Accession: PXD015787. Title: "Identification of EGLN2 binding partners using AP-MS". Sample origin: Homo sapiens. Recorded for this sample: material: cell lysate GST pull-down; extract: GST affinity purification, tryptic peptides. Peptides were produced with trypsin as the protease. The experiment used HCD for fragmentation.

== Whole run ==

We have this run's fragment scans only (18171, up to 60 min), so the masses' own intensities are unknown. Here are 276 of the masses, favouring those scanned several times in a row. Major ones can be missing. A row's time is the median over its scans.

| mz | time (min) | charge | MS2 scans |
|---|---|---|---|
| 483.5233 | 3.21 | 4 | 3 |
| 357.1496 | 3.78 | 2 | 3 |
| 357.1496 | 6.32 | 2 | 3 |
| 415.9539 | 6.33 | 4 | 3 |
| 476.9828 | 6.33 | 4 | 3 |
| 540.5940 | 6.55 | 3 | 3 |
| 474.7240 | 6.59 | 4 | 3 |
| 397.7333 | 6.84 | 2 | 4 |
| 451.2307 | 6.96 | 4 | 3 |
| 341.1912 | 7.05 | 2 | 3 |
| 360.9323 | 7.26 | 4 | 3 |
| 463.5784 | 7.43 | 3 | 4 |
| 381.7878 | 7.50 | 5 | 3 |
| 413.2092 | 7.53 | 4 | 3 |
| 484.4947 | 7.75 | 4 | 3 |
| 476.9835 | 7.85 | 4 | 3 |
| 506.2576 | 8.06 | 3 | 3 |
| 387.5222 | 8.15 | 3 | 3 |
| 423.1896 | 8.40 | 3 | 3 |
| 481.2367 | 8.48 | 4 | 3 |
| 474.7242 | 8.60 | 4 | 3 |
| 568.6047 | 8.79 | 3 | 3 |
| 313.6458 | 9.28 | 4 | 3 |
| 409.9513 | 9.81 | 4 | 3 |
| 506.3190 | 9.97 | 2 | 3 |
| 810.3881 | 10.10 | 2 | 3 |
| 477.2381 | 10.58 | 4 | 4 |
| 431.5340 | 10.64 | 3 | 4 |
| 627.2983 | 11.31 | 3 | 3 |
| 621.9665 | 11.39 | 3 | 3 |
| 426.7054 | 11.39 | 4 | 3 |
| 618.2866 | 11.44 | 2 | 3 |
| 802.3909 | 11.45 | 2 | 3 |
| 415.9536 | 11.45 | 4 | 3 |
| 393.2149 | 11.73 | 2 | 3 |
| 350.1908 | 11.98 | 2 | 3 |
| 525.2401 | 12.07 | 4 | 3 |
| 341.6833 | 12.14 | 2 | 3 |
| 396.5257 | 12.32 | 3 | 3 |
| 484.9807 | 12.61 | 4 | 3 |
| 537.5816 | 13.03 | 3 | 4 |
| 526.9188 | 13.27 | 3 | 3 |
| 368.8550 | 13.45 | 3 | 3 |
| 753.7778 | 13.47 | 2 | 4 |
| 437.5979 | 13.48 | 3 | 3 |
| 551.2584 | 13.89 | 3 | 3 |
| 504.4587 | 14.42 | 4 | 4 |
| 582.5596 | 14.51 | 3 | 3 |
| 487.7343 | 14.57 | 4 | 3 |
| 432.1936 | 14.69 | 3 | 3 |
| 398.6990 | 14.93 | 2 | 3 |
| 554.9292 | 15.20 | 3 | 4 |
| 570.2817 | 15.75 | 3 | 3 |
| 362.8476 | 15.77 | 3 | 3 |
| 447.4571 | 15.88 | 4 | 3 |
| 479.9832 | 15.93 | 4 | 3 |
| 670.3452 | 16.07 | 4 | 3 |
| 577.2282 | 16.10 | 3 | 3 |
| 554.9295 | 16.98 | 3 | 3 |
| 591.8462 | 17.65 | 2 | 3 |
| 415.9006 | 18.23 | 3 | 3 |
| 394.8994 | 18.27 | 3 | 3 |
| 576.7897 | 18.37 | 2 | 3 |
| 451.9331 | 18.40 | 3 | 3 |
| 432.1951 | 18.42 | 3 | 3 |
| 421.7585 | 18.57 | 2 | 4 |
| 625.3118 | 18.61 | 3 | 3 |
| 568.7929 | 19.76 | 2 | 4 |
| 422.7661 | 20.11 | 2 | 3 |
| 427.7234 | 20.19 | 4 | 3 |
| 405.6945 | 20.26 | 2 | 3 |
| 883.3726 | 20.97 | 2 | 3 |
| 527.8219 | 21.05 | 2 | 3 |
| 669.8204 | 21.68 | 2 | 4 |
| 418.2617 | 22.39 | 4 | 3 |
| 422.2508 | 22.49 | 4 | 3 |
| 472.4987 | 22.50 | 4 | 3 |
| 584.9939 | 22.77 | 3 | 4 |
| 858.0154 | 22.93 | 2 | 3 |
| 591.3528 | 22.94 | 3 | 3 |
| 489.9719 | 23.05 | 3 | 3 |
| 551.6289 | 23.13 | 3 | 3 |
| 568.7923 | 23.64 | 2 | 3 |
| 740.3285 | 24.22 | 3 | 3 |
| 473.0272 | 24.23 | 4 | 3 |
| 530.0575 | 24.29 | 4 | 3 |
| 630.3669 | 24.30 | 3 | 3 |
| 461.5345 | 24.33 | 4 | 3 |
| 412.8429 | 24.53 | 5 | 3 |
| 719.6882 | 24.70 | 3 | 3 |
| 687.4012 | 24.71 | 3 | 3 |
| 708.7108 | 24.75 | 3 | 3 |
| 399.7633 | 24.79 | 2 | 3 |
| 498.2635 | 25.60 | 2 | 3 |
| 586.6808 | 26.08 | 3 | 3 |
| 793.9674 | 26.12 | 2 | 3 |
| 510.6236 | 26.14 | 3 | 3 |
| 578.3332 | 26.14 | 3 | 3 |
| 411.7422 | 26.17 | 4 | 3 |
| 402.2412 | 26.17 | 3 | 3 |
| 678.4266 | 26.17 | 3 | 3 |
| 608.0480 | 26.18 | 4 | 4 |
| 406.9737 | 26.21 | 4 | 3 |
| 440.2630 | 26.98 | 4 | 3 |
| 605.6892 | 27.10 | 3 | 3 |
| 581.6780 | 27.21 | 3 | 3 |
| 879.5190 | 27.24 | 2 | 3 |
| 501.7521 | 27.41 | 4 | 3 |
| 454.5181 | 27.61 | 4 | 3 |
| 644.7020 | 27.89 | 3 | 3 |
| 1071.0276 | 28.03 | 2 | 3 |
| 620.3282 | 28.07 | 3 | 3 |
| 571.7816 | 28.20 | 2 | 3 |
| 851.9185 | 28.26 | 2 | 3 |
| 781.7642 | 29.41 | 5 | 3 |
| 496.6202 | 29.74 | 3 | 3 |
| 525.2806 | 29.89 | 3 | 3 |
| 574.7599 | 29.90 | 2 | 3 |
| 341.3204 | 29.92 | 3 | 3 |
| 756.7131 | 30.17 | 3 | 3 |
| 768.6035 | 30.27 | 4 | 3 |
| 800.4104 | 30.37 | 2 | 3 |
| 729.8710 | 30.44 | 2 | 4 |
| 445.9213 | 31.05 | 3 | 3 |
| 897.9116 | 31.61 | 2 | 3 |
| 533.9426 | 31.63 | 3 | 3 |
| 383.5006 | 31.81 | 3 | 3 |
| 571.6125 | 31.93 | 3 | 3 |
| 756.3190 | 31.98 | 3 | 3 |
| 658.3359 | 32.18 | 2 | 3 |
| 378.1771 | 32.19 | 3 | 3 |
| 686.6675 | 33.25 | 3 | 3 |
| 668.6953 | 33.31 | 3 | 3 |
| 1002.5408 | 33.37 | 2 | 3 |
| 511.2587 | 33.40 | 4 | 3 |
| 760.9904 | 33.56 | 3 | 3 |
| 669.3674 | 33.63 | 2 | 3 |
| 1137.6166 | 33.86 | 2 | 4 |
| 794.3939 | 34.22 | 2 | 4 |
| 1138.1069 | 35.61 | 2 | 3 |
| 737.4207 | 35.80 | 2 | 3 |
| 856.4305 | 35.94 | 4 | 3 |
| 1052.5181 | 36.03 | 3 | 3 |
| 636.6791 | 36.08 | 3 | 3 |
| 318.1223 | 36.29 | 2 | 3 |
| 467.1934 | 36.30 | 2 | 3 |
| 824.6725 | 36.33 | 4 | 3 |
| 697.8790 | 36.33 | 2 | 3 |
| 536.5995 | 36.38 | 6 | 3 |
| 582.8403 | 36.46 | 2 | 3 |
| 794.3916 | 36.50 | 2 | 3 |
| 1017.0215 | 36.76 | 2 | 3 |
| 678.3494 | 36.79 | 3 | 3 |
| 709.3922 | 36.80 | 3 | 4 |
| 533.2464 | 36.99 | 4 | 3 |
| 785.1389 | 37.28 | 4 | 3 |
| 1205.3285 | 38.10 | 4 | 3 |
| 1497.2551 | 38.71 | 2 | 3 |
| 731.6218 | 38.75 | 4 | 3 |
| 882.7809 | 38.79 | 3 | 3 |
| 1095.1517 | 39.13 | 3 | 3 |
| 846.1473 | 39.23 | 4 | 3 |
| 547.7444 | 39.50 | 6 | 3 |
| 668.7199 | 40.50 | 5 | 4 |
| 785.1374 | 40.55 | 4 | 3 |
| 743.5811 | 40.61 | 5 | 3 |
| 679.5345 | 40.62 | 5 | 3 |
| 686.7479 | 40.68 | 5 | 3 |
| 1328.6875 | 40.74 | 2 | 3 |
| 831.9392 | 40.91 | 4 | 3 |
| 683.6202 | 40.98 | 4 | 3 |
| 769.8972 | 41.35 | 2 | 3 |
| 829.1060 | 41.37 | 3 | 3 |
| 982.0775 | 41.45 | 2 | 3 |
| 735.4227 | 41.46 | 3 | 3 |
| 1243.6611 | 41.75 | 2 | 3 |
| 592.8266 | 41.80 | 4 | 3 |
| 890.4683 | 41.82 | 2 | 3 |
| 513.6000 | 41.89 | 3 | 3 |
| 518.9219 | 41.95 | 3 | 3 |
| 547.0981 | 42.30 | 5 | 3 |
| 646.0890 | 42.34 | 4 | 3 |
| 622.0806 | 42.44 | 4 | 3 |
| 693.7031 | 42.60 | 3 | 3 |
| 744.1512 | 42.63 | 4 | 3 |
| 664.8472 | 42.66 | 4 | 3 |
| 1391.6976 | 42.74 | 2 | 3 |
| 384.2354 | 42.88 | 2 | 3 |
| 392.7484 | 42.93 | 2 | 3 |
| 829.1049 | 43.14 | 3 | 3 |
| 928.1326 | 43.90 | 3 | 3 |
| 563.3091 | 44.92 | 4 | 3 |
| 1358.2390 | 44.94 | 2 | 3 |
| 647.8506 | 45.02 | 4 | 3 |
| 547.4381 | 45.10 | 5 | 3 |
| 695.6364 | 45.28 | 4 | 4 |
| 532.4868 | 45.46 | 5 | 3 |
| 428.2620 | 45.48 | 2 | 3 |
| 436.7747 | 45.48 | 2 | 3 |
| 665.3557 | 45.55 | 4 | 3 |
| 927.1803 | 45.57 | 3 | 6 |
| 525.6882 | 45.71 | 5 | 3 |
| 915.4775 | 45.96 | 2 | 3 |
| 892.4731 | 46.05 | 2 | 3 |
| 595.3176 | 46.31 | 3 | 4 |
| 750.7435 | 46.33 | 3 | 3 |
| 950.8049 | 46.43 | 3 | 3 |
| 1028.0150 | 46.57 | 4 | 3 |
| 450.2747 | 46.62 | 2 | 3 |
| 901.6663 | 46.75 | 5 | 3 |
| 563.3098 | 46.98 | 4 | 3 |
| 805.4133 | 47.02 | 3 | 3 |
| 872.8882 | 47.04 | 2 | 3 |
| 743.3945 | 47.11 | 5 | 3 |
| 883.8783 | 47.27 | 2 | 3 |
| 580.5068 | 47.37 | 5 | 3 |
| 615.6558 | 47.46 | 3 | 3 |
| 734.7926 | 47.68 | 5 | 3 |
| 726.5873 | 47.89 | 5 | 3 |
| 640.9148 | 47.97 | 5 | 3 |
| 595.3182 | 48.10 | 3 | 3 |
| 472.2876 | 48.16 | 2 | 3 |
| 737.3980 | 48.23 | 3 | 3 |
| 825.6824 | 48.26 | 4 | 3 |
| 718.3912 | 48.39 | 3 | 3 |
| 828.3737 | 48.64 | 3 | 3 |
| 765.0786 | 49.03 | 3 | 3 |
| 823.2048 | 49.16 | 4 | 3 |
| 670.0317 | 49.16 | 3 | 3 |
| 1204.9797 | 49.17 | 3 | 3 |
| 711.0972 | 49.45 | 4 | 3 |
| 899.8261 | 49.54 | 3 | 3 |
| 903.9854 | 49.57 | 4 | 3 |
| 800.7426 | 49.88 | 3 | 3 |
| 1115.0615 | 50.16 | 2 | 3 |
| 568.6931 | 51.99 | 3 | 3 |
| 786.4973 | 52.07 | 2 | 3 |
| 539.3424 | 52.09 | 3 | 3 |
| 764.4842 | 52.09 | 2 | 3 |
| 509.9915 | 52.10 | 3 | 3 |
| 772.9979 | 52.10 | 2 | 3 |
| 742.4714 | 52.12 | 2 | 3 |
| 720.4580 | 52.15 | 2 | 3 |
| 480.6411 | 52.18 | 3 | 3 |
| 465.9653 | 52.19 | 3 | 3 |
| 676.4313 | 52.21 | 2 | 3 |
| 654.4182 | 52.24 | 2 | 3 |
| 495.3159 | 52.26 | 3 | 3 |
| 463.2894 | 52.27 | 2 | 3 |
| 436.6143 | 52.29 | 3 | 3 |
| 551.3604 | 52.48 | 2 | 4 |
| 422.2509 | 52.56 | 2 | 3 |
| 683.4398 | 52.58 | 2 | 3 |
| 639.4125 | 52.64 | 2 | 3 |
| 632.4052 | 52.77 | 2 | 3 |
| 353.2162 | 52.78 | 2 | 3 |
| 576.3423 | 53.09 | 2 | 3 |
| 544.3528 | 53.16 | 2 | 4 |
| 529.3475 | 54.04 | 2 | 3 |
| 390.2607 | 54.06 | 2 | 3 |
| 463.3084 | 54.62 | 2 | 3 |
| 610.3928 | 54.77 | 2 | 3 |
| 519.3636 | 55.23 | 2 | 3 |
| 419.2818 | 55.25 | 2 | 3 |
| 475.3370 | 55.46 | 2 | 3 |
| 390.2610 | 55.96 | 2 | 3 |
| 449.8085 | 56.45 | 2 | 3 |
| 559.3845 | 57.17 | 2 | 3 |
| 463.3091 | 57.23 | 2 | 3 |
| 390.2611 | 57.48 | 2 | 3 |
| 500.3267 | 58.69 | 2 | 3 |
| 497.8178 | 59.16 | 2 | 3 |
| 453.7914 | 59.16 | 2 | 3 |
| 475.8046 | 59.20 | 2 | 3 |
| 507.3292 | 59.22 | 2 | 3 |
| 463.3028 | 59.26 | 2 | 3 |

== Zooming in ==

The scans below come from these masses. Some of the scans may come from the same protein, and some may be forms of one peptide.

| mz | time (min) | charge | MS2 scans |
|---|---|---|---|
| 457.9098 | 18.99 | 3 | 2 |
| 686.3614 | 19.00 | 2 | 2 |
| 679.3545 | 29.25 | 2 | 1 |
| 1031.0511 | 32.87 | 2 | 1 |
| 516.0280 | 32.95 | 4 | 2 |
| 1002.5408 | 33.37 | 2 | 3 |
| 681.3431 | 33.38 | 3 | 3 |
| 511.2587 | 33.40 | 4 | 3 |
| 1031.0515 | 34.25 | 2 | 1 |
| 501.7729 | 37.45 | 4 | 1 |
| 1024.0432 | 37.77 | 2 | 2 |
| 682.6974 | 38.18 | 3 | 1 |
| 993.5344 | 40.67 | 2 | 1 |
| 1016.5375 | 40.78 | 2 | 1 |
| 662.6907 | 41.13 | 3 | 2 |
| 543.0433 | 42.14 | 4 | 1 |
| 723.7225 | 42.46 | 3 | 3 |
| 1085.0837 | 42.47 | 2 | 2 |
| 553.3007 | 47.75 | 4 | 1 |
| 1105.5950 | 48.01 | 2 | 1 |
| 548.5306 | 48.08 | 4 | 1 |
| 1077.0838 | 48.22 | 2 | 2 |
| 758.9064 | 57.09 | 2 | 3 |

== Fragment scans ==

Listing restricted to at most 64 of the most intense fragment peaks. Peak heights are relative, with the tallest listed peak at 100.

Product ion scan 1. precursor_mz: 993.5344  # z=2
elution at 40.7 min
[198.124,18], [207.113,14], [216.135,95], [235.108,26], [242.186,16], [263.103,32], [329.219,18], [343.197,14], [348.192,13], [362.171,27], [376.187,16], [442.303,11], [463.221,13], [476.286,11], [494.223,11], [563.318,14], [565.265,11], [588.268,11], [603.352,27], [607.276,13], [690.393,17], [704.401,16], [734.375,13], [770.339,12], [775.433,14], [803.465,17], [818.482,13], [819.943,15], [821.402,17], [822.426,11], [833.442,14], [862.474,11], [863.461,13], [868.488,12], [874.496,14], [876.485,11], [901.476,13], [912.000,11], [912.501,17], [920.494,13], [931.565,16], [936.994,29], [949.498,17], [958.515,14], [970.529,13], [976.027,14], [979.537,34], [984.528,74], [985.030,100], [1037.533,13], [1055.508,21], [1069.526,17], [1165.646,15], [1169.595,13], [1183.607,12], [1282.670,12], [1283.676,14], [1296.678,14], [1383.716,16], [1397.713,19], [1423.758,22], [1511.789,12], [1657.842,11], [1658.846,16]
Putative IDs:
- IAYSKDFETLKVDFLS(-h2o)K (85%)
- something else (15%)
Source protein: Glutathione S-transferase class-mu 26 kDa isozyme (P08515, Schistosoma japonicum)
Explained peaks: y2-H2O at 198.124 | int. AY-CO at 207.113 | y2 at 216.135 | int. AY at 235.108 | int. LK at 242.186 | int. DF at 263.103 | y3 at 329.219 | int. KVD at 343.197 | b3 at 348.192 | int. VDF at 362.171 | int. DFL at 376.187 | int. TLKV at 442.303 | y4 at 476.286 | int. YSKD at 494.223 | b5 at 563.318 | y6 at 690.393 | y7 at 818.482 | y14(2+) at 819.943 | y15(2+) at 901.476 | b16(2+) at 920.494 | y8 at 931.565 | y16(2+) at 936.994 | p-H2O(2+) at 984.528 | p-NH3(2+) at 985.030 | b9 at 1055.508 | b11 at 1296.678 | y12 at 1423.758 | b14 at 1657.842 | b14 iso1 at 1658.846

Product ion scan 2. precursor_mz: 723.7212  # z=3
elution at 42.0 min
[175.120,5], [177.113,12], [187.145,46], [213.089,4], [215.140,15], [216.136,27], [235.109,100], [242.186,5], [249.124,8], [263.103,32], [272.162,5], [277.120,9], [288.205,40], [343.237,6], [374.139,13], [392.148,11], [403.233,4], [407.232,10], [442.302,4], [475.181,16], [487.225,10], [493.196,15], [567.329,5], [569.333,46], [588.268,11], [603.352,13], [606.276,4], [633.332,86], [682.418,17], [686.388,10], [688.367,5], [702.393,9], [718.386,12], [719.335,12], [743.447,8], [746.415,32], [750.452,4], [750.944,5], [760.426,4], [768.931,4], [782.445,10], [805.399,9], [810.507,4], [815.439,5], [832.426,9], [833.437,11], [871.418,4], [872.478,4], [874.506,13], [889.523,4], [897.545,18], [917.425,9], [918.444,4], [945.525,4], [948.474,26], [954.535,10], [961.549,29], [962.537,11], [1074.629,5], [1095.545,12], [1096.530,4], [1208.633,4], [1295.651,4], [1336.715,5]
Putative IDs:
- DFETLKVDFLSKLPEM(ox)LK (99%)
Source protein: Glutathione S-transferase class-mu 26 kDa isozyme (P08515, Schistosoma japonicum)
Explained peaks: int. TL-CO at 187.145 | int. TL at 215.140 | int. SK at 216.136 | a2 at 235.109 | y2-H2O at 242.186 | int. FE-CO at 249.124 | b2 at 263.103 | int. FE at 277.120 | y3-CH4SO at 343.237 | b3-H2O at 374.139 | b3 at 392.148 | y3 at 407.232 | int. TLKV at 442.302 | b4-H2O at 475.181 | int. LPEM(ox) at 487.225 | b4 at 493.196 | y5-CH4SO at 569.333 | b5-H2O at 588.268 | b5 at 606.276 | y5 at 633.332 | y6-CH4SO at 682.418 | p-CH4SO(3+) at 702.393 | y12(2+) at 718.386 | y6 at 746.415 | y13-CH4SO(2+) at 750.452 | b13(2+) at 768.931 | y13(2+) at 782.445 | y7-CH4SO at 810.507 | b7-H2O at 815.439 | b7 at 833.437 | y7 at 874.506 | y15(2+) at 889.523 | y8-CH4SO at 897.545 | y16-NH3(2+) at 945.525 | b8 at 948.474 | y8 at 961.549 | y9 at 1074.629 | b9 at 1095.545 | b10 at 1208.633 | b11 at 1295.651 | y11 at 1336.715

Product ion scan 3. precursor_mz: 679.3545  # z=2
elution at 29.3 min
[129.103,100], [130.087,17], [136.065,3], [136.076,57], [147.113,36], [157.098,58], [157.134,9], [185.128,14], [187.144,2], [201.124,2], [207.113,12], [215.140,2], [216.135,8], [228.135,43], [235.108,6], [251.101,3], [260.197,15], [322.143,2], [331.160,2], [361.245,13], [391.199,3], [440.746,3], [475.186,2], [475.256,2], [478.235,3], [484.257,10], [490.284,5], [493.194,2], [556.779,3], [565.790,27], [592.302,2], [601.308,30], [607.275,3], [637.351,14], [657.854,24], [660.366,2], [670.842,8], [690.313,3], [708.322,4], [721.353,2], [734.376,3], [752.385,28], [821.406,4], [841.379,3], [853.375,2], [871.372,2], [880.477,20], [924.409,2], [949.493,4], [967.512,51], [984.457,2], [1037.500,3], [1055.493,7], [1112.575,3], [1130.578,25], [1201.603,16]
Putative IDs:
- (carb)-IAYSKDFETLK (90%)
Source protein: Glutathione S-transferase class-mu 26 kDa isozyme (P08515, Schistosoma japonicum)
Explained peaks: a1 at 129.103 | y1-NH3 at 130.087 | immonium Y at 136.076 | y1 at 147.113 | b1 at 157.098 | int. TL-CO at 187.144 | int. AY-CO at 207.113 | int. TL at 215.140 | int. SK at 216.135 | b2 at 228.135 | int. AY at 235.108 | int. YS at 251.101 | y2 at 260.197 | int. AYS at 322.143 | int. SKD at 331.160 | y3 at 361.245 | b3 at 391.199 | y7(2+) at 440.746 | y8-H2O(2+) at 475.256 | b4 at 478.235 | y8(2+) at 484.257 | y4 at 490.284 | int. DFET at 493.194 | y9-H2O(2+) at 556.779 | y9(2+) at 565.790 | y10-H2O(2+) at 592.302 | y10(2+) at 601.308 | y5 at 637.351 | p-NH3(2+) at 670.842 | b6 at 721.353 | y6-H2O at 734.376 | y6 at 752.385 | y7 at 880.477 | y8-H2O at 949.493 | y8 at 967.512 | y9-H2O at 1112.575 | y9 at 1130.578 | y10 at 1201.603

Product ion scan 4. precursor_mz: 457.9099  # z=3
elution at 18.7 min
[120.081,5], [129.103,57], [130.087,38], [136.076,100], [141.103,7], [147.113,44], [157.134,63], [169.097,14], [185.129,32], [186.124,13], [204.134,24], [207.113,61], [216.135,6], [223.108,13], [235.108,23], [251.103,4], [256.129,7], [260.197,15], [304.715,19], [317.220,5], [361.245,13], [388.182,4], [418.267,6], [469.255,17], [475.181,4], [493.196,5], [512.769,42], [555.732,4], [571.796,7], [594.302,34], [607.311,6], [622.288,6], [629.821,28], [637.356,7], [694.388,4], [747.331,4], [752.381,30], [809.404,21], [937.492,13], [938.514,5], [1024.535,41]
Putative IDs:
- IAYSK(cam)DFETLK (40%)
- IAYSKD(cam)FETLK (30%)
- IAYSKDFE(cam)TLK (5%)
- something else (25%)
Positional isomers that this scan does not fully resolve.
Source protein: Glutathione S-transferase class-mu 26 kDa isozyme (P08515, Schistosoma japonicum), if the peptide is right
Explained peaks for the leading candidate: immonium F at 120.081 | y1-H2O at 129.103 | y1-NH3 at 130.087 | immonium Y at 136.076 | y1 at 147.113 | a2 at 157.134 | b2 at 185.129 | int. AY-CO at 207.113 | int. YS-CO at 223.108 | int. AY at 235.108 | int. YS at 251.103 | y2 at 260.197 | y3 at 361.245 | int. SK(cam)D at 388.182 | y7(2+) at 469.255 | int. DFET at 493.196 | y8(2+) at 512.769 | y9(2+) at 594.302 | y10(2+) at 629.821 | y5 at 637.356 | y6 at 752.381 | y7 at 937.492 | y8 at 1024.535

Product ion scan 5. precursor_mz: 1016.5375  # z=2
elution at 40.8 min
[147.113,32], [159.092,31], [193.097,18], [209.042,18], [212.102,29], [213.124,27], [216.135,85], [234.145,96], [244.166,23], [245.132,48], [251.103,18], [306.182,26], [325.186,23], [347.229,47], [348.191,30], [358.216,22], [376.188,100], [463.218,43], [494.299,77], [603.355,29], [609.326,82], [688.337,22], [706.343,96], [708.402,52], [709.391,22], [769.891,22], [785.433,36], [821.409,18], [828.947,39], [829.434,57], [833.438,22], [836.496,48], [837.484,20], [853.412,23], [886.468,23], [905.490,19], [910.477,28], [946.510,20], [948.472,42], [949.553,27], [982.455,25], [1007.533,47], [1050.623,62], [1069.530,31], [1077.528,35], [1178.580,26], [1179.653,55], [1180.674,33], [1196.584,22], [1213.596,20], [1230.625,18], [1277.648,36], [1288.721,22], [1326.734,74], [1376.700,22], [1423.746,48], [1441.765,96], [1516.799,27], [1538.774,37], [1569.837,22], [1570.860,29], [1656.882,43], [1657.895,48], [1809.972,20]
Putative IDs:
- (fo)-IAYSKDFETLKVDFLSK (90%)
Source protein: Glutathione S-transferase class-mu 26 kDa isozyme (P08515, Schistosoma japonicum)
Explained peaks: y1 at 147.113 | b2 at 213.124 | y2-H2O at 216.135 | y2 at 234.145 | int. YS at 251.103 | y3 at 347.229 | a3 at 348.191 | b3 at 376.188 | b4 at 463.218 | y4 at 494.299 | y5 at 609.326 | b6-H2O at 688.337 | b6 at 706.343 | y6 at 708.402 | b13(2+) at 769.891 | y13(2+) at 785.433 | y14(2+) at 828.947 | y7 at 836.496 | b7 at 853.412 | y15(2+) at 910.477 | b8 at 982.455 | p-H2O(2+) at 1007.533 | y9 at 1050.623 | b10-H2O at 1178.580 | y10 at 1179.653 | b10 at 1196.584 | y11 at 1326.734 | b12 at 1423.746 | y12 at 1441.765 | b13 at 1538.774 | y13 at 1569.837 | y14 at 1656.882 | y14 iso1 at 1657.895

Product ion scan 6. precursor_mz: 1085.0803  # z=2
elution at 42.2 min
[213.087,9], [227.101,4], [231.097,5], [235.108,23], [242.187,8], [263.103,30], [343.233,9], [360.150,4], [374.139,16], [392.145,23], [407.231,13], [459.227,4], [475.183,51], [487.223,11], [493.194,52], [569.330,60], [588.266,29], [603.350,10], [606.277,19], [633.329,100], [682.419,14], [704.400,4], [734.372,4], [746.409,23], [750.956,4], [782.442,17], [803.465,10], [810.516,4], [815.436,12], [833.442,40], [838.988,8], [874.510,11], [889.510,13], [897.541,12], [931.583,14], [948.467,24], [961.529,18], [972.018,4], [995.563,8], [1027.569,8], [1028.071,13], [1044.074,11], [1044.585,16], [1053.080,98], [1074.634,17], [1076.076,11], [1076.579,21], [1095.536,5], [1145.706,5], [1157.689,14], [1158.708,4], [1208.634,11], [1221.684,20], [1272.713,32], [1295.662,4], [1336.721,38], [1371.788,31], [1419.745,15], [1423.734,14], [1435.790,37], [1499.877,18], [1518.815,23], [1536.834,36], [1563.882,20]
Same neutral mass as scan 2, in a different charge state and at about the same time. The peaks in common include scan 2's y5, y6, y7, y8, y9, y11, y13(2+) and y15(2+).
Putative IDs:
- DFETLKVDFLSKLPEM(ox)LK (99%)
Source protein: Glutathione S-transferase class-mu 26 kDa isozyme (P08515, Schistosoma japonicum)
Explained peaks: int. ET-H2O at 213.087 | int. PE at 227.101 | int. ET at 231.097 | a2 at 235.108 | y2-H2O at 242.187 | b2 at 263.103 | y3-CH4SO at 343.233 | b3-H2O at 374.139 | b3 at 392.145 | y3 at 407.231 | b4-H2O at 475.183 | int. LPEM(ox) at 487.223 | b4 at 493.194 | y5-CH4SO at 569.330 | b5-H2O at 588.266 | b5 at 606.277 | y5 at 633.329 | y6-CH4SO at 682.419 | b6 at 734.372 | y6 at 746.409 | y13(2+) at 782.442 | b7-H2O at 815.436 | b7 at 833.442 | y14(2+) at 838.988 | y7 at 874.510 | y15(2+) at 889.510 | y8-CH4SO at 897.541 | b8 at 948.467 | y8 at 961.529 | y17-CH4SO(2+) at 995.563 | y17(2+) at 1027.569 | y17(2+) iso1 at 1028.071 | p-CH4SO(2+) at 1053.080 | y9 at 1074.634 | p-H2O(2+) at 1076.076 | p-NH3(2+) at 1076.579 | b9 at 1095.536 | y10-CH4SO at 1157.689 | b10 at 1208.634 | y10 at 1221.684 | y11-CH4SO at 1272.713 | b11 at 1295.662 | y11 at 1336.721 | y12-CH4SO at 1371.788 | b12 at 1423.734 | y12 at 1435.790 | y13-CH4SO at 1499.877 | b13-H2O at 1518.815 | b13 at 1536.834 | y13 at 1563.882

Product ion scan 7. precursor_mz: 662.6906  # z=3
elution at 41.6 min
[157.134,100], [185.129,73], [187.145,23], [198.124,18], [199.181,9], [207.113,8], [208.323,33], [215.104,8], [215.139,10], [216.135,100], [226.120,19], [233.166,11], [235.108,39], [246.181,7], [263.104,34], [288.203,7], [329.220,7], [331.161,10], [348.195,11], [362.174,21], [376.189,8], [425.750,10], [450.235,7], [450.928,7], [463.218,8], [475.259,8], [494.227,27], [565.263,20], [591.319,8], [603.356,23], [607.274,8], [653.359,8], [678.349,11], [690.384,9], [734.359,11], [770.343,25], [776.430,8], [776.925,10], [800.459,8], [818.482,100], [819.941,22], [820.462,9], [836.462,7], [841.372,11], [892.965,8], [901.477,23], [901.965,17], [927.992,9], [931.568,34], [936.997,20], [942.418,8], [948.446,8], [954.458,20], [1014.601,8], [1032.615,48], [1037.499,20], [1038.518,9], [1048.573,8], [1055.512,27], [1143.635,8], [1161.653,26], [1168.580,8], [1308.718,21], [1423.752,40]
The same neutral mass as scan 1, in a different charge state. The peaks in common include that scan's y3, y6, y7, y8, y12, y14(2+), y15(2+) and y16(2+).
Putative IDs:
- IAYSKDFETLKVDFLS(-h2o)K (90%)
Source protein: Glutathione S-transferase class-mu 26 kDa isozyme (P08515, Schistosoma japonicum)
Explained peaks: a2 at 157.134 | b2 at 185.129 | int. TL-CO at 187.145 | y2-H2O at 198.124 | int. AY-CO at 207.113 | int. VD at 215.104 | int. TL at 215.139 | y2 at 216.135 | int. AY at 235.108 | int. DF at 263.104 | y3 at 329.220 | b6-NH3(2+) at 331.161 | b3 at 348.195 | int. VDF at 362.174 | int. DFL at 376.189 | int. AYSK at 450.235 | int. VDFL at 475.259 | int. YSKD at 494.227 | y5 at 591.319 | b6 at 678.349 | y6 at 690.384 | y13(2+) at 776.430 | y13(2+) iso1 at 776.925 | y7-H2O at 800.459 | y7 at 818.482 | y14(2+) at 819.941 | y15-NH3(2+) at 892.965 | y15(2+) at 901.477 | y16-H2O(2+) at 927.992 | y8 at 931.568 | y16(2+) at 936.997 | b8 at 954.458 | y9-H2O at 1014.601 | y9 at 1032.615 | b9-H2O at 1037.499 | b9 at 1055.512 | y10-H2O at 1143.635 | y10 at 1161.653 | b10 at 1168.580 | y11 at 1308.718 | y12 at 1423.752

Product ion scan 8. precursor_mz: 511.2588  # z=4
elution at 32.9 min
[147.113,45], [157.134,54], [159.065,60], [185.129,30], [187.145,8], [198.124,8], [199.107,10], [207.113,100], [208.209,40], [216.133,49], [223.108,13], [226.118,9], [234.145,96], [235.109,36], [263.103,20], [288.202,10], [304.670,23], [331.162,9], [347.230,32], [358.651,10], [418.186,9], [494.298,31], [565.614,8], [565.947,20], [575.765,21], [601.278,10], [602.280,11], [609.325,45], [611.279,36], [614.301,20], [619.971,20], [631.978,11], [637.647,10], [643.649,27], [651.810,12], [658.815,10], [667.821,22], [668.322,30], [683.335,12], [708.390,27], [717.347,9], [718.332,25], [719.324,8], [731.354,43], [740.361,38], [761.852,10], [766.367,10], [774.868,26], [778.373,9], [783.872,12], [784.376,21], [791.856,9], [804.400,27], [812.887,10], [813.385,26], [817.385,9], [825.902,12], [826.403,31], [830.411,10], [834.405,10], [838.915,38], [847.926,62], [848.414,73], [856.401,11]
Against scan 5, the neutral mass is about 9.95 Da heavier. The peaks in common include that scan's y1, y2, y3, y4, y5 and y6. Moved by the same mass, divided by the ion's charge: scan 5's b13(2+) to 774.868.
Putative IDs:
- IAYSKDFETLKVDFLSK + a calcium ion in place of two protons (+37.947 Da) (site open) (90%)
Source protein: Glutathione S-transferase class-mu 26 kDa isozyme (P08515, Schistosoma japonicum)
Explained peaks: y1 at 147.113 | a2 at 157.134 | b2 at 185.129 | int. AY-CO at 207.113 | y2-H2O at 216.133 | y2 at 234.145 | int. AY at 235.109 | int. DF at 263.103 | b6-NH3(2+) at 331.162 | y3 at 347.230 | y4 at 494.298 | y14(3+) at 565.614 | y5 at 609.325 | y15(3+) at 619.971 | y16(3+) at 643.649 | b11-H2O(2+) at 658.815 | b11(2+) at 667.821 | b11(2+) iso1 at 668.322 | y6 at 708.390 | b12(2+) at 717.347 | y12-H2O(2+) at 731.354 | y12(2+) at 740.361 | b13(2+) at 774.868 | y13(2+) at 804.400 | y14-H2O(2+) at 838.915 | y14(2+) at 847.926

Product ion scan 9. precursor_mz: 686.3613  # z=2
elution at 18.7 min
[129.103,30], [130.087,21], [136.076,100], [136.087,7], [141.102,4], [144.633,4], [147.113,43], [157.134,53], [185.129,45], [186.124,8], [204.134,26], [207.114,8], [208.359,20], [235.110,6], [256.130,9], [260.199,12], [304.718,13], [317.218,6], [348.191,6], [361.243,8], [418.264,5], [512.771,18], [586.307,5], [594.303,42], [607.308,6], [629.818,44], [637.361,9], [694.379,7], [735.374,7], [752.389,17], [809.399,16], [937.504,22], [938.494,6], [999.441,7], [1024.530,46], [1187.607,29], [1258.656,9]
Relative to scan 3, the neutral mass is about 14.01 Da heavier. Recurring here: that scan's y1, y2, y3, y5 and y6. Moved by the same mass: that scan's b6 to 735.374.
Putative IDs:
- IAYSK(cam)DFETLK (55%)
- IAYSKD(cam)FETLK (15%)
- something else (30%)
Positional isomers that this scan does not fully resolve.
Source protein: Glutathione S-transferase class-mu 26 kDa isozyme (P08515, Schistosoma japonicum), if the peptide is right
Explained peaks for the leading candidate: y1-H2O at 129.103 | y1-NH3 at 130.087 | immonium Y at 136.076 | y1 at 147.113 | a2 at 157.134 | b2 at 185.129 | int. AY-CO at 207.114 | int. AY at 235.110 | y2 at 260.199 | b3 at 348.191 | y3 at 361.243 | y8(2+) at 512.771 | y9(2+) at 594.303 | y10(2+) at 629.818 | y5 at 637.361 | b6 at 735.374 | y6 at 752.389 | y7 at 937.504 | y8 at 1024.530 | y9 at 1187.607 | y10 at 1258.656

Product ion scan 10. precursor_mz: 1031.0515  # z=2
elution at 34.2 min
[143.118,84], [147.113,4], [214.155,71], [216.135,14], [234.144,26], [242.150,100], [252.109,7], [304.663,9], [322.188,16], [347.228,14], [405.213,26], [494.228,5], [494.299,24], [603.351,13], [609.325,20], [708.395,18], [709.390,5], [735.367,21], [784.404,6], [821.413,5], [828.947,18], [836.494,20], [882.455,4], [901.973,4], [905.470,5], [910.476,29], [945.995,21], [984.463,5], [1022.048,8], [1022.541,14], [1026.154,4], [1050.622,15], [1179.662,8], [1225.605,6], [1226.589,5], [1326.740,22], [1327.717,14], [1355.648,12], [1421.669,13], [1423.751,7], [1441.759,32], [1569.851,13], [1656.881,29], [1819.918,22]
Relative to scan 8, this peptide measures about 19.08 Da heavier. Recurring here: scan 8's y1, y2, y3, y4, y5 and y6. Moved by the same mass, divided by the ion's charge: that scan's b13(2+) to 784.404.
Putative IDs:
- (cam)-IAYSKDFETLKVDFLSK (85%)
- something else (15%)
Source protein: Glutathione S-transferase class-mu 26 kDa isozyme (P08515, Schistosoma japonicum)
Explained peaks: a1 at 143.118 | y1 at 147.113 | a2 at 214.155 | y2-H2O at 216.135 | y2 at 234.144 | b2 at 242.150 | y3 at 347.228 | b3 at 405.213 | int. YSKD at 494.228 | y4 at 494.299 | y5 at 609.325 | y6 at 708.395 | b6 at 735.367 | b13(2+) at 784.404 | y14(2+) at 828.947 | y7 at 836.494 | y15-NH3(2+) at 901.973 | b15-H2O(2+) at 905.470 | y15(2+) at 910.476 | y16(2+) at 945.995 | p-H2O(2+) at 1022.048 | p-NH3(2+) at 1022.541 | y9 at 1050.622 | y10 at 1179.662 | b10 at 1225.605 | y11 at 1326.740 | y12-H2O at 1423.751 | y12 at 1441.759 | y13 at 1569.851 | y14 at 1656.881

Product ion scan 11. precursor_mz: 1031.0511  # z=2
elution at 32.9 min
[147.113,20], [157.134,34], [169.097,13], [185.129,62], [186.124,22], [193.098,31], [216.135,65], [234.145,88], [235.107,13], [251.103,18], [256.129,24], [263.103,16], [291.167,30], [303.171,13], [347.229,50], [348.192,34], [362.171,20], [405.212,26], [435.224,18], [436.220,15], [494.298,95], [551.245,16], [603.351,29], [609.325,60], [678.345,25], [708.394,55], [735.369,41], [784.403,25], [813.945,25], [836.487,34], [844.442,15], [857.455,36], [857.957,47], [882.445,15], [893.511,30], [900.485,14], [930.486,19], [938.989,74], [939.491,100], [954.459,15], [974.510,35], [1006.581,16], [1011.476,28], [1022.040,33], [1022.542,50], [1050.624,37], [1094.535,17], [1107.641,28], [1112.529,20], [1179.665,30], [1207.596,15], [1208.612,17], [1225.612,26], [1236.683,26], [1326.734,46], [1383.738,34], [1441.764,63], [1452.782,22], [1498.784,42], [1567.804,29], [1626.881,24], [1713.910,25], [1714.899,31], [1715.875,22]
Putative IDs:
- IAYSK(cam)DFETLKVDFLSK (40%)
- IAYSKD(cam)FETLKVDFLSK (30%)
- something else (30%)
Positional isomers that this scan does not fully resolve.
Source protein: Glutathione S-transferase class-mu 26 kDa isozyme (P08515, Schistosoma japonicum), if the peptide is right
Explained peaks for the leading candidate: y1 at 147.113 | a2 at 157.134 | b2 at 185.129 | y2-H2O at 216.135 | y2 at 234.145 | int. AY at 235.107 | int. YS at 251.103 | int. DF at 263.103 | y3 at 347.229 | b3 at 348.192 | int. VDF at 362.171 | b4 at 435.224 | int. YSK(cam) at 436.220 | y4 at 494.298 | int. YSK(cam)D at 551.245 | y5 at 609.325 | y6 at 708.394 | b6 at 735.369 | b13(2+) at 784.403 | y13(2+) at 813.945 | y7 at 836.487 | y14(2+) at 857.455 | y14(2+) iso1 at 857.957 | b7 at 882.445 | y15-NH3(2+) at 930.486 | y15(2+) at 938.989 | y15(2+) iso1 at 939.491 | y16(2+) at 974.510 | b8 at 1011.476 | p-H2O(2+) at 1022.040 | p-NH3(2+) at 1022.542 | y9 at 1050.624 | b9 at 1112.529 | y10 at 1179.665 | b10-H2O at 1207.596 | b10 at 1225.612 | y11 at 1326.734 | y12 at 1441.764 | b12 at 1452.782 | b13 at 1567.804 | y13 at 1626.881 | y14 at 1713.910 | y14 iso1 at 1714.899

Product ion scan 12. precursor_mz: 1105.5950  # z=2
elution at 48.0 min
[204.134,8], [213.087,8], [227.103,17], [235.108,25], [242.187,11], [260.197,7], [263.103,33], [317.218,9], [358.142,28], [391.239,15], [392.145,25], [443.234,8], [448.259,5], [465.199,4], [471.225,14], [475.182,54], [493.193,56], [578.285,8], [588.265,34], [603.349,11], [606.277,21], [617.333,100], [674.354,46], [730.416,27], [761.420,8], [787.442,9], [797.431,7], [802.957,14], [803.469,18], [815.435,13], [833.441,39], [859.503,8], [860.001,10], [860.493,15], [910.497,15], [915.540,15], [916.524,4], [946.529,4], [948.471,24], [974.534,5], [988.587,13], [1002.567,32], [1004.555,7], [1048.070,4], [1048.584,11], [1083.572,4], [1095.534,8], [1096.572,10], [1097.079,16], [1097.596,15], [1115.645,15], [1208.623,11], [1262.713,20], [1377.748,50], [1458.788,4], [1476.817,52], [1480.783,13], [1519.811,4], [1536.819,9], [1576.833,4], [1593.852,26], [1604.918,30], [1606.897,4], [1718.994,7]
Against scan 6, the neutral mass is about 41.03 Da heavier. The peaks in common include that scan's b2, b3, b4, b5, b7, b8, b9 and b10. Moved by the same mass: that scan's y7 to 915.540, y8 to 1002.567, y9 to 1115.645, y10 to 1262.713, y11 to 1377.748.
Putative IDs:
- DFETLKVDFLSK(cam)LPEMLK (90%)
Source protein: Glutathione S-transferase class-mu 26 kDa isozyme (P08515, Schistosoma japonicum)
Explained peaks: int. PE at 227.103 | a2 at 235.108 | y2-H2O at 242.187 | y2 at 260.197 | b2 at 263.103 | int. PEM at 358.142 | y3 at 391.239 | b3 at 392.145 | a4 at 465.199 | int. LPEM at 471.225 | b4-H2O at 475.182 | b4 at 493.193 | a5 at 578.285 | b5-H2O at 588.265 | b5 at 606.277 | y5 at 617.333 | y6 at 730.416 | b13(2+) at 797.431 | y13(2+) at 802.957 | b7-H2O at 815.435 | b7 at 833.441 | y14(2+) at 859.503 | y14(2+) iso1 at 860.001 | y7 at 915.540 | b8 at 948.471 | y16(2+) at 974.534 | y8 at 1002.567 | y17(2+) at 1048.070 | b9 at 1095.534 | p-NH3(2+) at 1097.079 | y9 at 1115.645 | b10 at 1208.623 | y10 at 1262.713 | y11 at 1377.748 | y12-H2O at 1458.788 | y12 at 1476.817 | b12 at 1480.783 | b13-NH3 at 1576.833 | b13 at 1593.852 | y13 at 1604.918

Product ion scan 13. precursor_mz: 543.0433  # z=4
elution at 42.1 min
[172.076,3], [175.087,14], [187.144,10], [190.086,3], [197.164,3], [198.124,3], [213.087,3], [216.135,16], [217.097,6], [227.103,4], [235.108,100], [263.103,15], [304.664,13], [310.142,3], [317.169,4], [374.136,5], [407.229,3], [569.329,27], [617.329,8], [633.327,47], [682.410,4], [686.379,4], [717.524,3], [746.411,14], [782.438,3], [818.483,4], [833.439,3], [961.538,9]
The same neutral mass as scan 6, in a different charge state and at about the same time. Recurring here: that scan's b2, b7, y3, y5, y6, y8 and y13(2+).
Putative IDs:
- DFETLKVDFLSKLPEM(ox)LK (90%)
Source protein: Glutathione S-transferase class-mu 26 kDa isozyme (P08515, Schistosoma japonicum)
Explained peaks: int. SK-H2O at 198.124 | int. SK at 216.135 | int. PE at 227.103 | a2 at 235.108 | b2 at 263.103 | y5(2+) at 317.169 | b3-H2O at 374.136 | y3 at 407.229 | y5-CH4SO at 569.329 | y5 at 633.327 | y6-CH4SO at 682.410 | y6 at 746.411 | y13(2+) at 782.438 | b7 at 833.439 | y8 at 961.538

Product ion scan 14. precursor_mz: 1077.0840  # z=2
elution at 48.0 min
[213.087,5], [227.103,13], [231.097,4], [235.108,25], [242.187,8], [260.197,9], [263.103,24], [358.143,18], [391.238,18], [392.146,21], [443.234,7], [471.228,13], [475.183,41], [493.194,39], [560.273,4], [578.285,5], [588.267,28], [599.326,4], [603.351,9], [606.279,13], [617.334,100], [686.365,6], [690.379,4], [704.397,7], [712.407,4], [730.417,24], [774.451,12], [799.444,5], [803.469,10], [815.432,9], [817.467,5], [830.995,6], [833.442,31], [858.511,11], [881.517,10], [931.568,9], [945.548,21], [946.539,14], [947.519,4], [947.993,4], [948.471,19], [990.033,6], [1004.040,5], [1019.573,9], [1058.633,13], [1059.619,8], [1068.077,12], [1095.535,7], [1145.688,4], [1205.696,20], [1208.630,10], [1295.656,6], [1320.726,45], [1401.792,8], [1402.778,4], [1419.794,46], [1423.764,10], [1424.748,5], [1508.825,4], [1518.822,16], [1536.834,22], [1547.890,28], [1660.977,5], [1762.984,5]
Relative to scan 12, this peptide measures about 57.02 Da lighter. The peaks in common include that scan's b7, b8, b9, b10, y2, y3, y5 and y6. Shifted by that mass: scan 12's b13 to 1536.834, y7 to 858.511, y8 to 945.548, y9 to 1058.633, y10 to 1205.696.
Putative IDs:
- DFETLKVDFLSKLPEMLK (99%)
Source protein: Glutathione S-transferase class-mu 26 kDa isozyme (P08515, Schistosoma japonicum)
Explained peaks: int. ET-H2O at 213.087 | int. PE at 227.103 | int. ET at 231.097 | a2 at 235.108 | y2-H2O at 242.187 | y2 at 260.197 | b2 at 263.103 | int. PEM at 358.143 | y3 at 391.238 | b3 at 392.146 | int. LPEM at 471.228 | b4-H2O at 475.183 | b4 at 493.194 | a5 at 578.285 | b5-H2O at 588.267 | y5-H2O at 599.326 | y10(2+) at 603.351 | b5 at 606.279 | y5 at 617.334 | y6-H2O at 712.407 | y6 at 730.417 | y13(2+) at 774.451 | b7-H2O at 815.432 | y14(2+) at 830.995 | b7 at 833.442 | y7 at 858.511 | y15(2+) at 881.517 | y8 at 945.548 | b8 at 948.471 | b17(2+) at 1004.040 | y17(2+) at 1019.573 | y9 at 1058.633 | p-H2O(2+) at 1068.077 | b9 at 1095.535 | y10 at 1205.696 | b10 at 1208.630 | b11 at 1295.656 | y11 at 1320.726 | y12-H2O at 1401.792 | y12-NH3 at 1402.778 | y12 at 1419.794 | b13-H2O at 1518.822 | b13 at 1536.834 | y13 at 1547.890 | y14 at 1660.977

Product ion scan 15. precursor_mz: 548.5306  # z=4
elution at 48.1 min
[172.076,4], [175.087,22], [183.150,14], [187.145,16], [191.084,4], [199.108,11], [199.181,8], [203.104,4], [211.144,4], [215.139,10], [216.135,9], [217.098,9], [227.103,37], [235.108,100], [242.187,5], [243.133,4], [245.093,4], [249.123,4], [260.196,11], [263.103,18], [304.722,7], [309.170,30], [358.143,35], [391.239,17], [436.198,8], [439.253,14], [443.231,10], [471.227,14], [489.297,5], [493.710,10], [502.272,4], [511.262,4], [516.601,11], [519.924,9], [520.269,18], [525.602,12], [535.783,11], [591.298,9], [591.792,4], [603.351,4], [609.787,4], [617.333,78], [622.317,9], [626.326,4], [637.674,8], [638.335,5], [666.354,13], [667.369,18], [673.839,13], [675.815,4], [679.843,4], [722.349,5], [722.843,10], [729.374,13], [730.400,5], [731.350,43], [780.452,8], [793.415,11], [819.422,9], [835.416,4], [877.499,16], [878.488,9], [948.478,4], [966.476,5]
Compared with scan 12, this peptide measures about 19.08 Da lighter. Shared peaks include that scan's b2, y2, y3 and y5. Moved by the same mass, divided by the ion's charge: that scan's y13(2+) to 793.415.
Putative IDs:
- DFETLKVDFLSKLPEMLK plus a calcium ion in place of two protons (+37.947 Da), site not determined (90%)
Source protein: Glutathione S-transferase class-mu 26 kDa isozyme (P08515, Schistosoma japonicum)
Explained peaks: int. LP-CO at 183.150 | int. TL-CO at 187.145 | int. PE-CO at 199.108 | int. LP at 211.144 | int. TL at 215.139 | int. SK at 216.135 | int. PE at 227.103 | a2 at 235.108 | y2-H2O at 242.187 | b2-H2O at 245.093 | y2 at 260.196 | b2 at 263.103 | y5(2+) at 309.170 | int. PEM at 358.143 | y3 at 391.239 | int. LPEM at 471.227 | b8(2+) at 493.710 | y4-H2O at 502.272 | b13(3+) at 525.602 | y10(2+) at 603.351 | y5 at 617.333 | y11(2+) at 679.843 | b12-H2O(2+) at 722.349 | b12-NH3(2+) at 722.843 | y12(2+) at 729.374 | b12(2+) at 731.350 | y13(2+) at 793.415 | b16(2+) at 966.476

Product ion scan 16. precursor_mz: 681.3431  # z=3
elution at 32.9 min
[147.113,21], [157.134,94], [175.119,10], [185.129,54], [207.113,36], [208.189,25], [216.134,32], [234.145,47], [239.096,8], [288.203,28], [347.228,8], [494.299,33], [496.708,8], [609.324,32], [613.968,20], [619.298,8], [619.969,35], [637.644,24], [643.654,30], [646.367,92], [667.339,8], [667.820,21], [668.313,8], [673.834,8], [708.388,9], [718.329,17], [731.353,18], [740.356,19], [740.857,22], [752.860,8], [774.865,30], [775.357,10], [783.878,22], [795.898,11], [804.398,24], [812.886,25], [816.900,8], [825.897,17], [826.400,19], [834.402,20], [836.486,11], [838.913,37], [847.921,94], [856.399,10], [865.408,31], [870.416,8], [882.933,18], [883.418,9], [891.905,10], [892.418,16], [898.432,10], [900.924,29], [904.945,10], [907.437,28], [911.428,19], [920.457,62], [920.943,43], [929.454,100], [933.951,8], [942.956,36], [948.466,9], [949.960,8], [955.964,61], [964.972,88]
The same neutral mass as scan 8, at another charge and at about the same time. A modification may sit on another residue here, which would move the fragments between the two sites. Recurring here: scan 8's y4, y5, y6, y12(2+), y13(2+), y14(2+), y15(3+) and y16(3+).
Putative IDs:
- IAYSKDFETLKVDFLSK with a calcium ion in place of two protons (+37.947 Da); the site is not settled (90%)
Source protein: Glutathione S-transferase class-mu 26 kDa isozyme (P08515, Schistosoma japonicum)
Explained peaks: y1 at 147.113 | a2 at 157.134 | b2 at 185.129 | y2-H2O at 216.134 | y2 at 234.145 | y3 at 347.228 | y4 at 494.299 | b8(2+) at 496.708 | y5 at 609.324 | y15(3+) at 619.969 | y16(3+) at 643.654 | b11(2+) at 667.820 | y6 at 708.388 | y12-H2O(2+) at 731.353 | y12(2+) at 740.356 | y12(2+) iso1 at 740.857 | b13(2+) at 774.865 | y13-NH3(2+) at 795.898 | y13(2+) at 804.398 | y7 at 836.486 | y14-H2O(2+) at 838.913 | y14(2+) at 847.921 | b15(2+) at 904.945 | y15-H2O(2+) at 920.457 | y15-NH3(2+) at 920.943 | y15(2+) at 929.454 | b16(2+) at 948.466 | y16-H2O(2+) at 955.964 | y16(2+) at 964.972

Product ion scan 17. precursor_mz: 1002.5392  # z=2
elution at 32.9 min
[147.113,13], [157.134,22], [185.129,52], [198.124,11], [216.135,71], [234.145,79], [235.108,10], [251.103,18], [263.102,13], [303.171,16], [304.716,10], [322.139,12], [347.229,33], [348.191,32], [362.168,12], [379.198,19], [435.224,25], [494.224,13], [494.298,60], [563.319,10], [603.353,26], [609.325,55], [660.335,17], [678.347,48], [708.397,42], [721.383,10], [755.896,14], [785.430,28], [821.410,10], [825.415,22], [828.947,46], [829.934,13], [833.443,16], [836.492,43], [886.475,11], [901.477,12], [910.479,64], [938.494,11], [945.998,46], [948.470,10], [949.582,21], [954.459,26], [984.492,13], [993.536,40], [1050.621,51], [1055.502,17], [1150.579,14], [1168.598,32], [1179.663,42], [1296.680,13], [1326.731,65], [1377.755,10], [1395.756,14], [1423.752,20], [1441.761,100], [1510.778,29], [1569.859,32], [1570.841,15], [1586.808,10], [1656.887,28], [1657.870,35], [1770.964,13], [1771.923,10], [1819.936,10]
Against scan 10, the neutral mass is about 57.02 Da lighter. The peaks in common include scan 10's y10, y11, y12, y13, y14, y14(2+), y15(2+) and y16(2+). Moved by the same mass, divided by the ion's charge: scan 10's b2 to 185.129, b3 to 348.191, b6 to 678.347, b10 to 1168.598, b13(2+) to 755.896.
Putative IDs:
- IAYSKDFETLKVDFLSK (99%)
Source protein: Glutathione S-transferase class-mu 26 kDa isozyme (P08515, Schistosoma japonicum)
Explained peaks: y1 at 147.113 | a2 at 157.134 | b2 at 185.129 | y2-H2O at 216.135 | y2 at 234.145 | int. AY at 235.108 | int. YS at 251.103 | int. DF at 263.102 | int. AYS at 322.139 | y3 at 347.229 | b3 at 348.191 | int. YSK at 379.198 | b4 at 435.224 | int. YSKD at 494.224 | y4 at 494.298 | b5 at 563.319 | y5 at 609.325 | b6-H2O at 660.335 | b6 at 678.347 | y6 at 708.397 | y12(2+) at 721.383 | b13(2+) at 755.896 | y13(2+) at 785.430 | b7 at 825.415 | y14(2+) at 828.947 | y7 at 836.492 | y15-H2O(2+) at 901.477 | y15(2+) at 910.479 | y16(2+) at 945.998 | y8 at 949.582 | b8 at 954.459 | p-H2O(2+) at 993.536 | y9 at 1050.621 | b9 at 1055.502 | b10-H2O at 1150.579 | b10 at 1168.598 | y10 at 1179.663 | b11 at 1296.680 | y11 at 1326.731 | b12-H2O at 1377.755 | b12 at 1395.756 | y12-H2O at 1423.752 | y12 at 1441.761 | b13 at 1510.778 | y13 at 1569.859 | y14 at 1656.887 | y15 at 1819.936

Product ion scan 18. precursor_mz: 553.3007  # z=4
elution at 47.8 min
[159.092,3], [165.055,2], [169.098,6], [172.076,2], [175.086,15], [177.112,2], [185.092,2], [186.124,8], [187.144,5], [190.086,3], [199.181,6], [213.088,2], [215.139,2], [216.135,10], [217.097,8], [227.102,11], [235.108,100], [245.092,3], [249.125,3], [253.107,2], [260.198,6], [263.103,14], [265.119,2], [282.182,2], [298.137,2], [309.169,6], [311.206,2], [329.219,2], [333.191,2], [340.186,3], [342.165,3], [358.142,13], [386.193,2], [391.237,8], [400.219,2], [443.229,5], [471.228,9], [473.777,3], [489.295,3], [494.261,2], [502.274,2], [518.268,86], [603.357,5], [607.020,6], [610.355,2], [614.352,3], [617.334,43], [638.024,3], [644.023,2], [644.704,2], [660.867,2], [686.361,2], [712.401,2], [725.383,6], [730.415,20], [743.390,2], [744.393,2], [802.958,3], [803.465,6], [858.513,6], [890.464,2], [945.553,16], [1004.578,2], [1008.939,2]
Same neutral mass as scan 12, at another charge and at about the same time. A modification may sit on another residue here, which would move the fragments between the two sites. Shared peaks include that scan's b2, y2, y3, y5, y6 and y13(2+).
Putative IDs:
- DFETLK(cam)VDFLSKLPEMLK (65%)
- something else (35%)
Source protein: Glutathione S-transferase class-mu 26 kDa isozyme (P08515, Schistosoma japonicum), if the peptide is right
Explained peaks: int. TL-CO at 187.144 | int. TL at 215.139 | int. SK at 216.135 | int. PE at 227.102 | a2 at 235.108 | b2-H2O at 245.092 | y2 at 260.198 | b2 at 263.103 | y5(2+) at 309.169 | int. LSK-H2O at 311.206 | int. LSK at 329.219 | int. LPE at 340.186 | int. PEM at 358.142 | y3 at 391.237 | int. K(cam)VD at 400.219 | int. LPEM at 471.228 | b12(3+) at 494.261 | y4-H2O at 502.274 | y10(2+) at 603.357 | y15(3+) at 607.020 | y5 at 617.334 | y11(2+) at 660.867 | y6-H2O at 712.401 | y6 at 730.415 | y13(2+) at 802.958 | y7 at 858.513 | b7 at 890.464 | y8 at 945.553

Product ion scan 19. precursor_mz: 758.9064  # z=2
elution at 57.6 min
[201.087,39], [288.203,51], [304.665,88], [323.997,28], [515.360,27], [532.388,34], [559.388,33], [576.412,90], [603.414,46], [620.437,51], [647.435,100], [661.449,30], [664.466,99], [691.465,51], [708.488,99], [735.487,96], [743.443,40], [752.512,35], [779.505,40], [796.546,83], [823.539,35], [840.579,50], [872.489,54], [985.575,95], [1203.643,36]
Putative IDs:
- AEISMLEGAVLDIR (90%)
Source protein: Glutathione S-transferase class-mu 26 kDa isozyme (P08515, Schistosoma japonicum)
Explained peaks: b2 at 201.087 | y2 at 288.203 | y7 at 743.443 | y8 at 872.489 | y9 at 985.575 | y11 at 1203.643

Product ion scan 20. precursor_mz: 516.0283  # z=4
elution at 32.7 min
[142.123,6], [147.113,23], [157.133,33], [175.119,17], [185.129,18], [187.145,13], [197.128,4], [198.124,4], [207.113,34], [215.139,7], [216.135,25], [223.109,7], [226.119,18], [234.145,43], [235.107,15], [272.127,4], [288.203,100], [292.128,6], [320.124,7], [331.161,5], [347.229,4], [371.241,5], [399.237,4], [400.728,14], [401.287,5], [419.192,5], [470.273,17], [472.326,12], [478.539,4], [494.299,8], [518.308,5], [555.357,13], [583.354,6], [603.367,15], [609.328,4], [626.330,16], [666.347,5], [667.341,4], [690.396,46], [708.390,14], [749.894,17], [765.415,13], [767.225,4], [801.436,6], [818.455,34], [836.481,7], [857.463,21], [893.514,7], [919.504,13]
Putative IDs:
- IAYSKDFETLKVD(cam)FLSK (40%)
- IAYSKDFETLK(cam)VDFLSK (20%)
- IAYSKD(cam)FETLKVDFLSK (5%)
- something else (35%)
Positional isomers that this scan does not fully resolve.
Source protein: Glutathione S-transferase class-mu 26 kDa isozyme (P08515, Schistosoma japonicum), if the peptide is right
Explained peaks for the leading candidate: y1 at 147.113 | a2 at 157.133 | b2 at 185.129 | y2-H2O at 216.135 | y2 at 234.145 | b6-NH3(2+) at 331.161 | y3 at 347.229 | int. VD(cam)F at 419.192 | y4 at 494.299 | y15(3+) at 626.330 | y5 at 666.347 | y12(2+) at 749.894 | y6 at 765.415 | y14(2+) at 857.463 | y7 at 893.514

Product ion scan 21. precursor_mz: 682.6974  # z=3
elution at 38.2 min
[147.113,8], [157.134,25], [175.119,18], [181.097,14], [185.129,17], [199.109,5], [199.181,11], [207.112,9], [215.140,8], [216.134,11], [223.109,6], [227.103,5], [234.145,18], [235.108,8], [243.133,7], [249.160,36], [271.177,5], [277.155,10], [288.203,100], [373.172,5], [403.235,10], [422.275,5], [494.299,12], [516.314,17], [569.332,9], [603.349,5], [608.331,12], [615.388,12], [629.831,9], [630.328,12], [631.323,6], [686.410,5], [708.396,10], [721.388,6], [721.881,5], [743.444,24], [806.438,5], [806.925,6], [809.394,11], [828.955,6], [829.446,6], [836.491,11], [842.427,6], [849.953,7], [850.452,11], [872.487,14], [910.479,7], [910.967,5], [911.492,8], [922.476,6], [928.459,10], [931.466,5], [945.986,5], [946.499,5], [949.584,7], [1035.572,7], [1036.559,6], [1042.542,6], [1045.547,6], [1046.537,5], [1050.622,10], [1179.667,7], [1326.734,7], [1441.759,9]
Relative to scan 10, this peptide measures about 15.02 Da lighter. The peaks in common include scan 10's y2, y4, y6, y7, y9, y10, y11 and y12.
Putative IDs:
- IAYSK(ac)DFETLKVDFLSK (90%)
Source protein: Glutathione S-transferase class-mu 26 kDa isozyme (P08515, Schistosoma japonicum)
Explained peaks: y1 at 147.113 | a2 at 157.134 | b2 at 185.129 | y2-H2O at 216.134 | y2 at 234.145 | int. SK(ac)D at 373.172 | y4 at 494.299 | y6 at 708.396 | y12(2+) at 721.388 | y13(2+) at 806.438 | y7 at 836.491 | y14(2+) at 849.953 | y14(2+) iso1 at 850.452 | y15-H2O(2+) at 922.476 | y9 at 1050.622 | y10 at 1179.667 | y11 at 1326.734 | y12 at 1441.759

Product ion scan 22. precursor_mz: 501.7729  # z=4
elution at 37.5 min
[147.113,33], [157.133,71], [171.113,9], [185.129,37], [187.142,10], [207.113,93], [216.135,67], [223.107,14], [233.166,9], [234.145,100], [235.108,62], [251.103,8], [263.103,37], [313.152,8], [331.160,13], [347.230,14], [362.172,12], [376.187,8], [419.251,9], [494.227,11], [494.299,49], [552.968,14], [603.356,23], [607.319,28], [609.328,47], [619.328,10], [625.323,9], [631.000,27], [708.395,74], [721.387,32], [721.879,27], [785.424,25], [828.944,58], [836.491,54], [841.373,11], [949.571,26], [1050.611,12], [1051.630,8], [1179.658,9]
Same neutral mass as scan 17, in a different charge state, but 5 min later. Recurring here: that scan's y6, y7, y8, y9, y10, y12(2+), y13(2+) and y14(2+).
Putative IDs:
- IAYSKDFETLKVDFLSK (99%)
Source protein: Glutathione S-transferase class-mu 26 kDa isozyme (P08515, Schistosoma japonicum)
Explained peaks: y1 at 147.113 | a2 at 157.133 | b2 at 185.129 | int. AY-CO at 207.113 | y2-H2O at 216.135 | int. YS-CO at 223.107 | y2 at 234.145 | int. AY at 235.108 | int. YS at 251.103 | int. DF at 263.103 | b6-NH3(2+) at 331.160 | y3 at 347.230 | int. VDF at 362.172 | int. DFL at 376.187 | int. YSKD at 494.227 | y4 at 494.299 | y14(3+) at 552.968 | y15(3+) at 607.319 | y5 at 609.328 | y16(3+) at 631.000 | y6 at 708.395 | y12(2+) at 721.387 | y13(2+) at 785.424 | y14(2+) at 828.944 | y7 at 836.491 | y8 at 949.571 | y9 at 1050.611 | y10 at 1179.658

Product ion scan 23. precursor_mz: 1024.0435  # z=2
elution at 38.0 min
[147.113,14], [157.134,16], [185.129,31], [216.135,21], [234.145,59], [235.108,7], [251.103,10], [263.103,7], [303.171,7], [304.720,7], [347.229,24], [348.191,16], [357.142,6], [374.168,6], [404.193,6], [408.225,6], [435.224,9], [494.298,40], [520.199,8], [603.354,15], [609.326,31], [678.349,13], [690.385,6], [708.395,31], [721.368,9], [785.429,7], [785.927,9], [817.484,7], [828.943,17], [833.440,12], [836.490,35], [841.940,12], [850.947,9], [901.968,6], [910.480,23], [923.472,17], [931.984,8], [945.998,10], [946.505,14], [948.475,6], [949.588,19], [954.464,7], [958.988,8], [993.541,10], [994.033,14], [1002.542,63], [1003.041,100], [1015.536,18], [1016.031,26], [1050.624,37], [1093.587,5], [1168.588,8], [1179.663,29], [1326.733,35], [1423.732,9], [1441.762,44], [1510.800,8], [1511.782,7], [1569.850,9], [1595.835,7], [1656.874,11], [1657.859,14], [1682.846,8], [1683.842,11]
Putative IDs: unidentified

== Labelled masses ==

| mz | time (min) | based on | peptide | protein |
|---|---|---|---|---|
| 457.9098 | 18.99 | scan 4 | IAYSK(cam)DFETLK (only a guess) | Glutathione S-transferase class-mu 26 kDa isozyme (P08515), if the peptide is right |
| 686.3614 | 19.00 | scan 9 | IAYSK(cam)DFETLK (uncertain) | Glutathione S-transferase class-mu 26 kDa isozyme (P08515), if the peptide is right |
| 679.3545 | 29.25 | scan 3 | (carb)-IAYSKDFETLK | Glutathione S-transferase class-mu 26 kDa isozyme (P08515) |
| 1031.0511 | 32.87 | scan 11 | IAYSK(cam)DFETLKVDFLSK (only a guess) | Glutathione S-transferase class-mu 26 kDa isozyme (P08515), if the peptide is right |
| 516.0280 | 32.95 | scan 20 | IAYSKDFETLKVD(cam)FLSK (only a guess) | Glutathione S-transferase class-mu 26 kDa isozyme (P08515), if the peptide is right |
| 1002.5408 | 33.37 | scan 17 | IAYSKDFETLKVDFLSK | Glutathione S-transferase class-mu 26 kDa isozyme (P08515) |
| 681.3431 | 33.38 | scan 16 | IAYSKDFETLKVDFLSK + a calcium ion in place of two protons (+37.947 Da) (site open) | Glutathione S-transferase class-mu 26 kDa isozyme (P08515) |
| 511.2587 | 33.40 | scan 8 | IAYSKDFETLKVDFLSK, carrying a calcium ion in place of two protons (+37.947 Da) at an undetermined site | Glutathione S-transferase class-mu 26 kDa isozyme (P08515) |
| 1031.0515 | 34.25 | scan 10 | (cam)-IAYSKDFETLKVDFLSK | Glutathione S-transferase class-mu 26 kDa isozyme (P08515) |
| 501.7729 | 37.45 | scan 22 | IAYSKDFETLKVDFLSK | Glutathione S-transferase class-mu 26 kDa isozyme (P08515) |
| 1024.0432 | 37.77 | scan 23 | unassigned | - |
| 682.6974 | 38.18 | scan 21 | IAYSK(ac)DFETLKVDFLSK | Glutathione S-transferase class-mu 26 kDa isozyme (P08515) |
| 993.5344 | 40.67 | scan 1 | IAYSKDFETLKVDFLS(-h2o)K | Glutathione S-transferase class-mu 26 kDa isozyme (P08515) |
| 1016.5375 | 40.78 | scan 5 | (fo)-IAYSKDFETLKVDFLSK | Glutathione S-transferase class-mu 26 kDa isozyme (P08515) |
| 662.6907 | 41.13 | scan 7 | IAYSKDFETLKVDFLS(-h2o)K | Glutathione S-transferase class-mu 26 kDa isozyme (P08515) |
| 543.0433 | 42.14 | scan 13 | DFETLKVDFLSKLPEM(ox)LK | Glutathione S-transferase class-mu 26 kDa isozyme (P08515) |
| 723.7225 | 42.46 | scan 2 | DFETLKVDFLSKLPEM(ox)LK | Glutathione S-transferase class-mu 26 kDa isozyme (P08515) |
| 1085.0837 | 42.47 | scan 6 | DFETLKVDFLSKLPEM(ox)LK | Glutathione S-transferase class-mu 26 kDa isozyme (P08515) |
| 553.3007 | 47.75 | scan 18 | DFETLK(cam)VDFLSKLPEMLK (uncertain) | Glutathione S-transferase class-mu 26 kDa isozyme (P08515), if the peptide is right |
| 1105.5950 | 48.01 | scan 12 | DFETLKVDFLSK(cam)LPEMLK | Glutathione S-transferase class-mu 26 kDa isozyme (P08515) |
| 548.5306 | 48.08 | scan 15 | DFETLKVDFLSKLPEMLK plus a calcium ion in place of two protons (+37.947 Da), site not determined | Glutathione S-transferase class-mu 26 kDa isozyme (P08515) |
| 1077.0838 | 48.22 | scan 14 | DFETLKVDFLSKLPEMLK | Glutathione S-transferase class-mu 26 kDa isozyme (P08515) |
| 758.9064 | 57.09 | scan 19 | AEISMLEGAVLDIR | Glutathione S-transferase class-mu 26 kDa isozyme (P08515) |

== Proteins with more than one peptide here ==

- Scans 1, 2, 3, 5, 6, 7, 8, 10, 12, 13, 14, 15, 16, 17, 19, 21 and 22: 4 peptides of Glutathione S-transferase class-mu 26 kDa isozyme (P08515, Schistosoma japonicum). These scans cover residues 90-103 and 109-131 of its 218 residues. Scans 4, 9, 11, 18 and 20 may belong here too.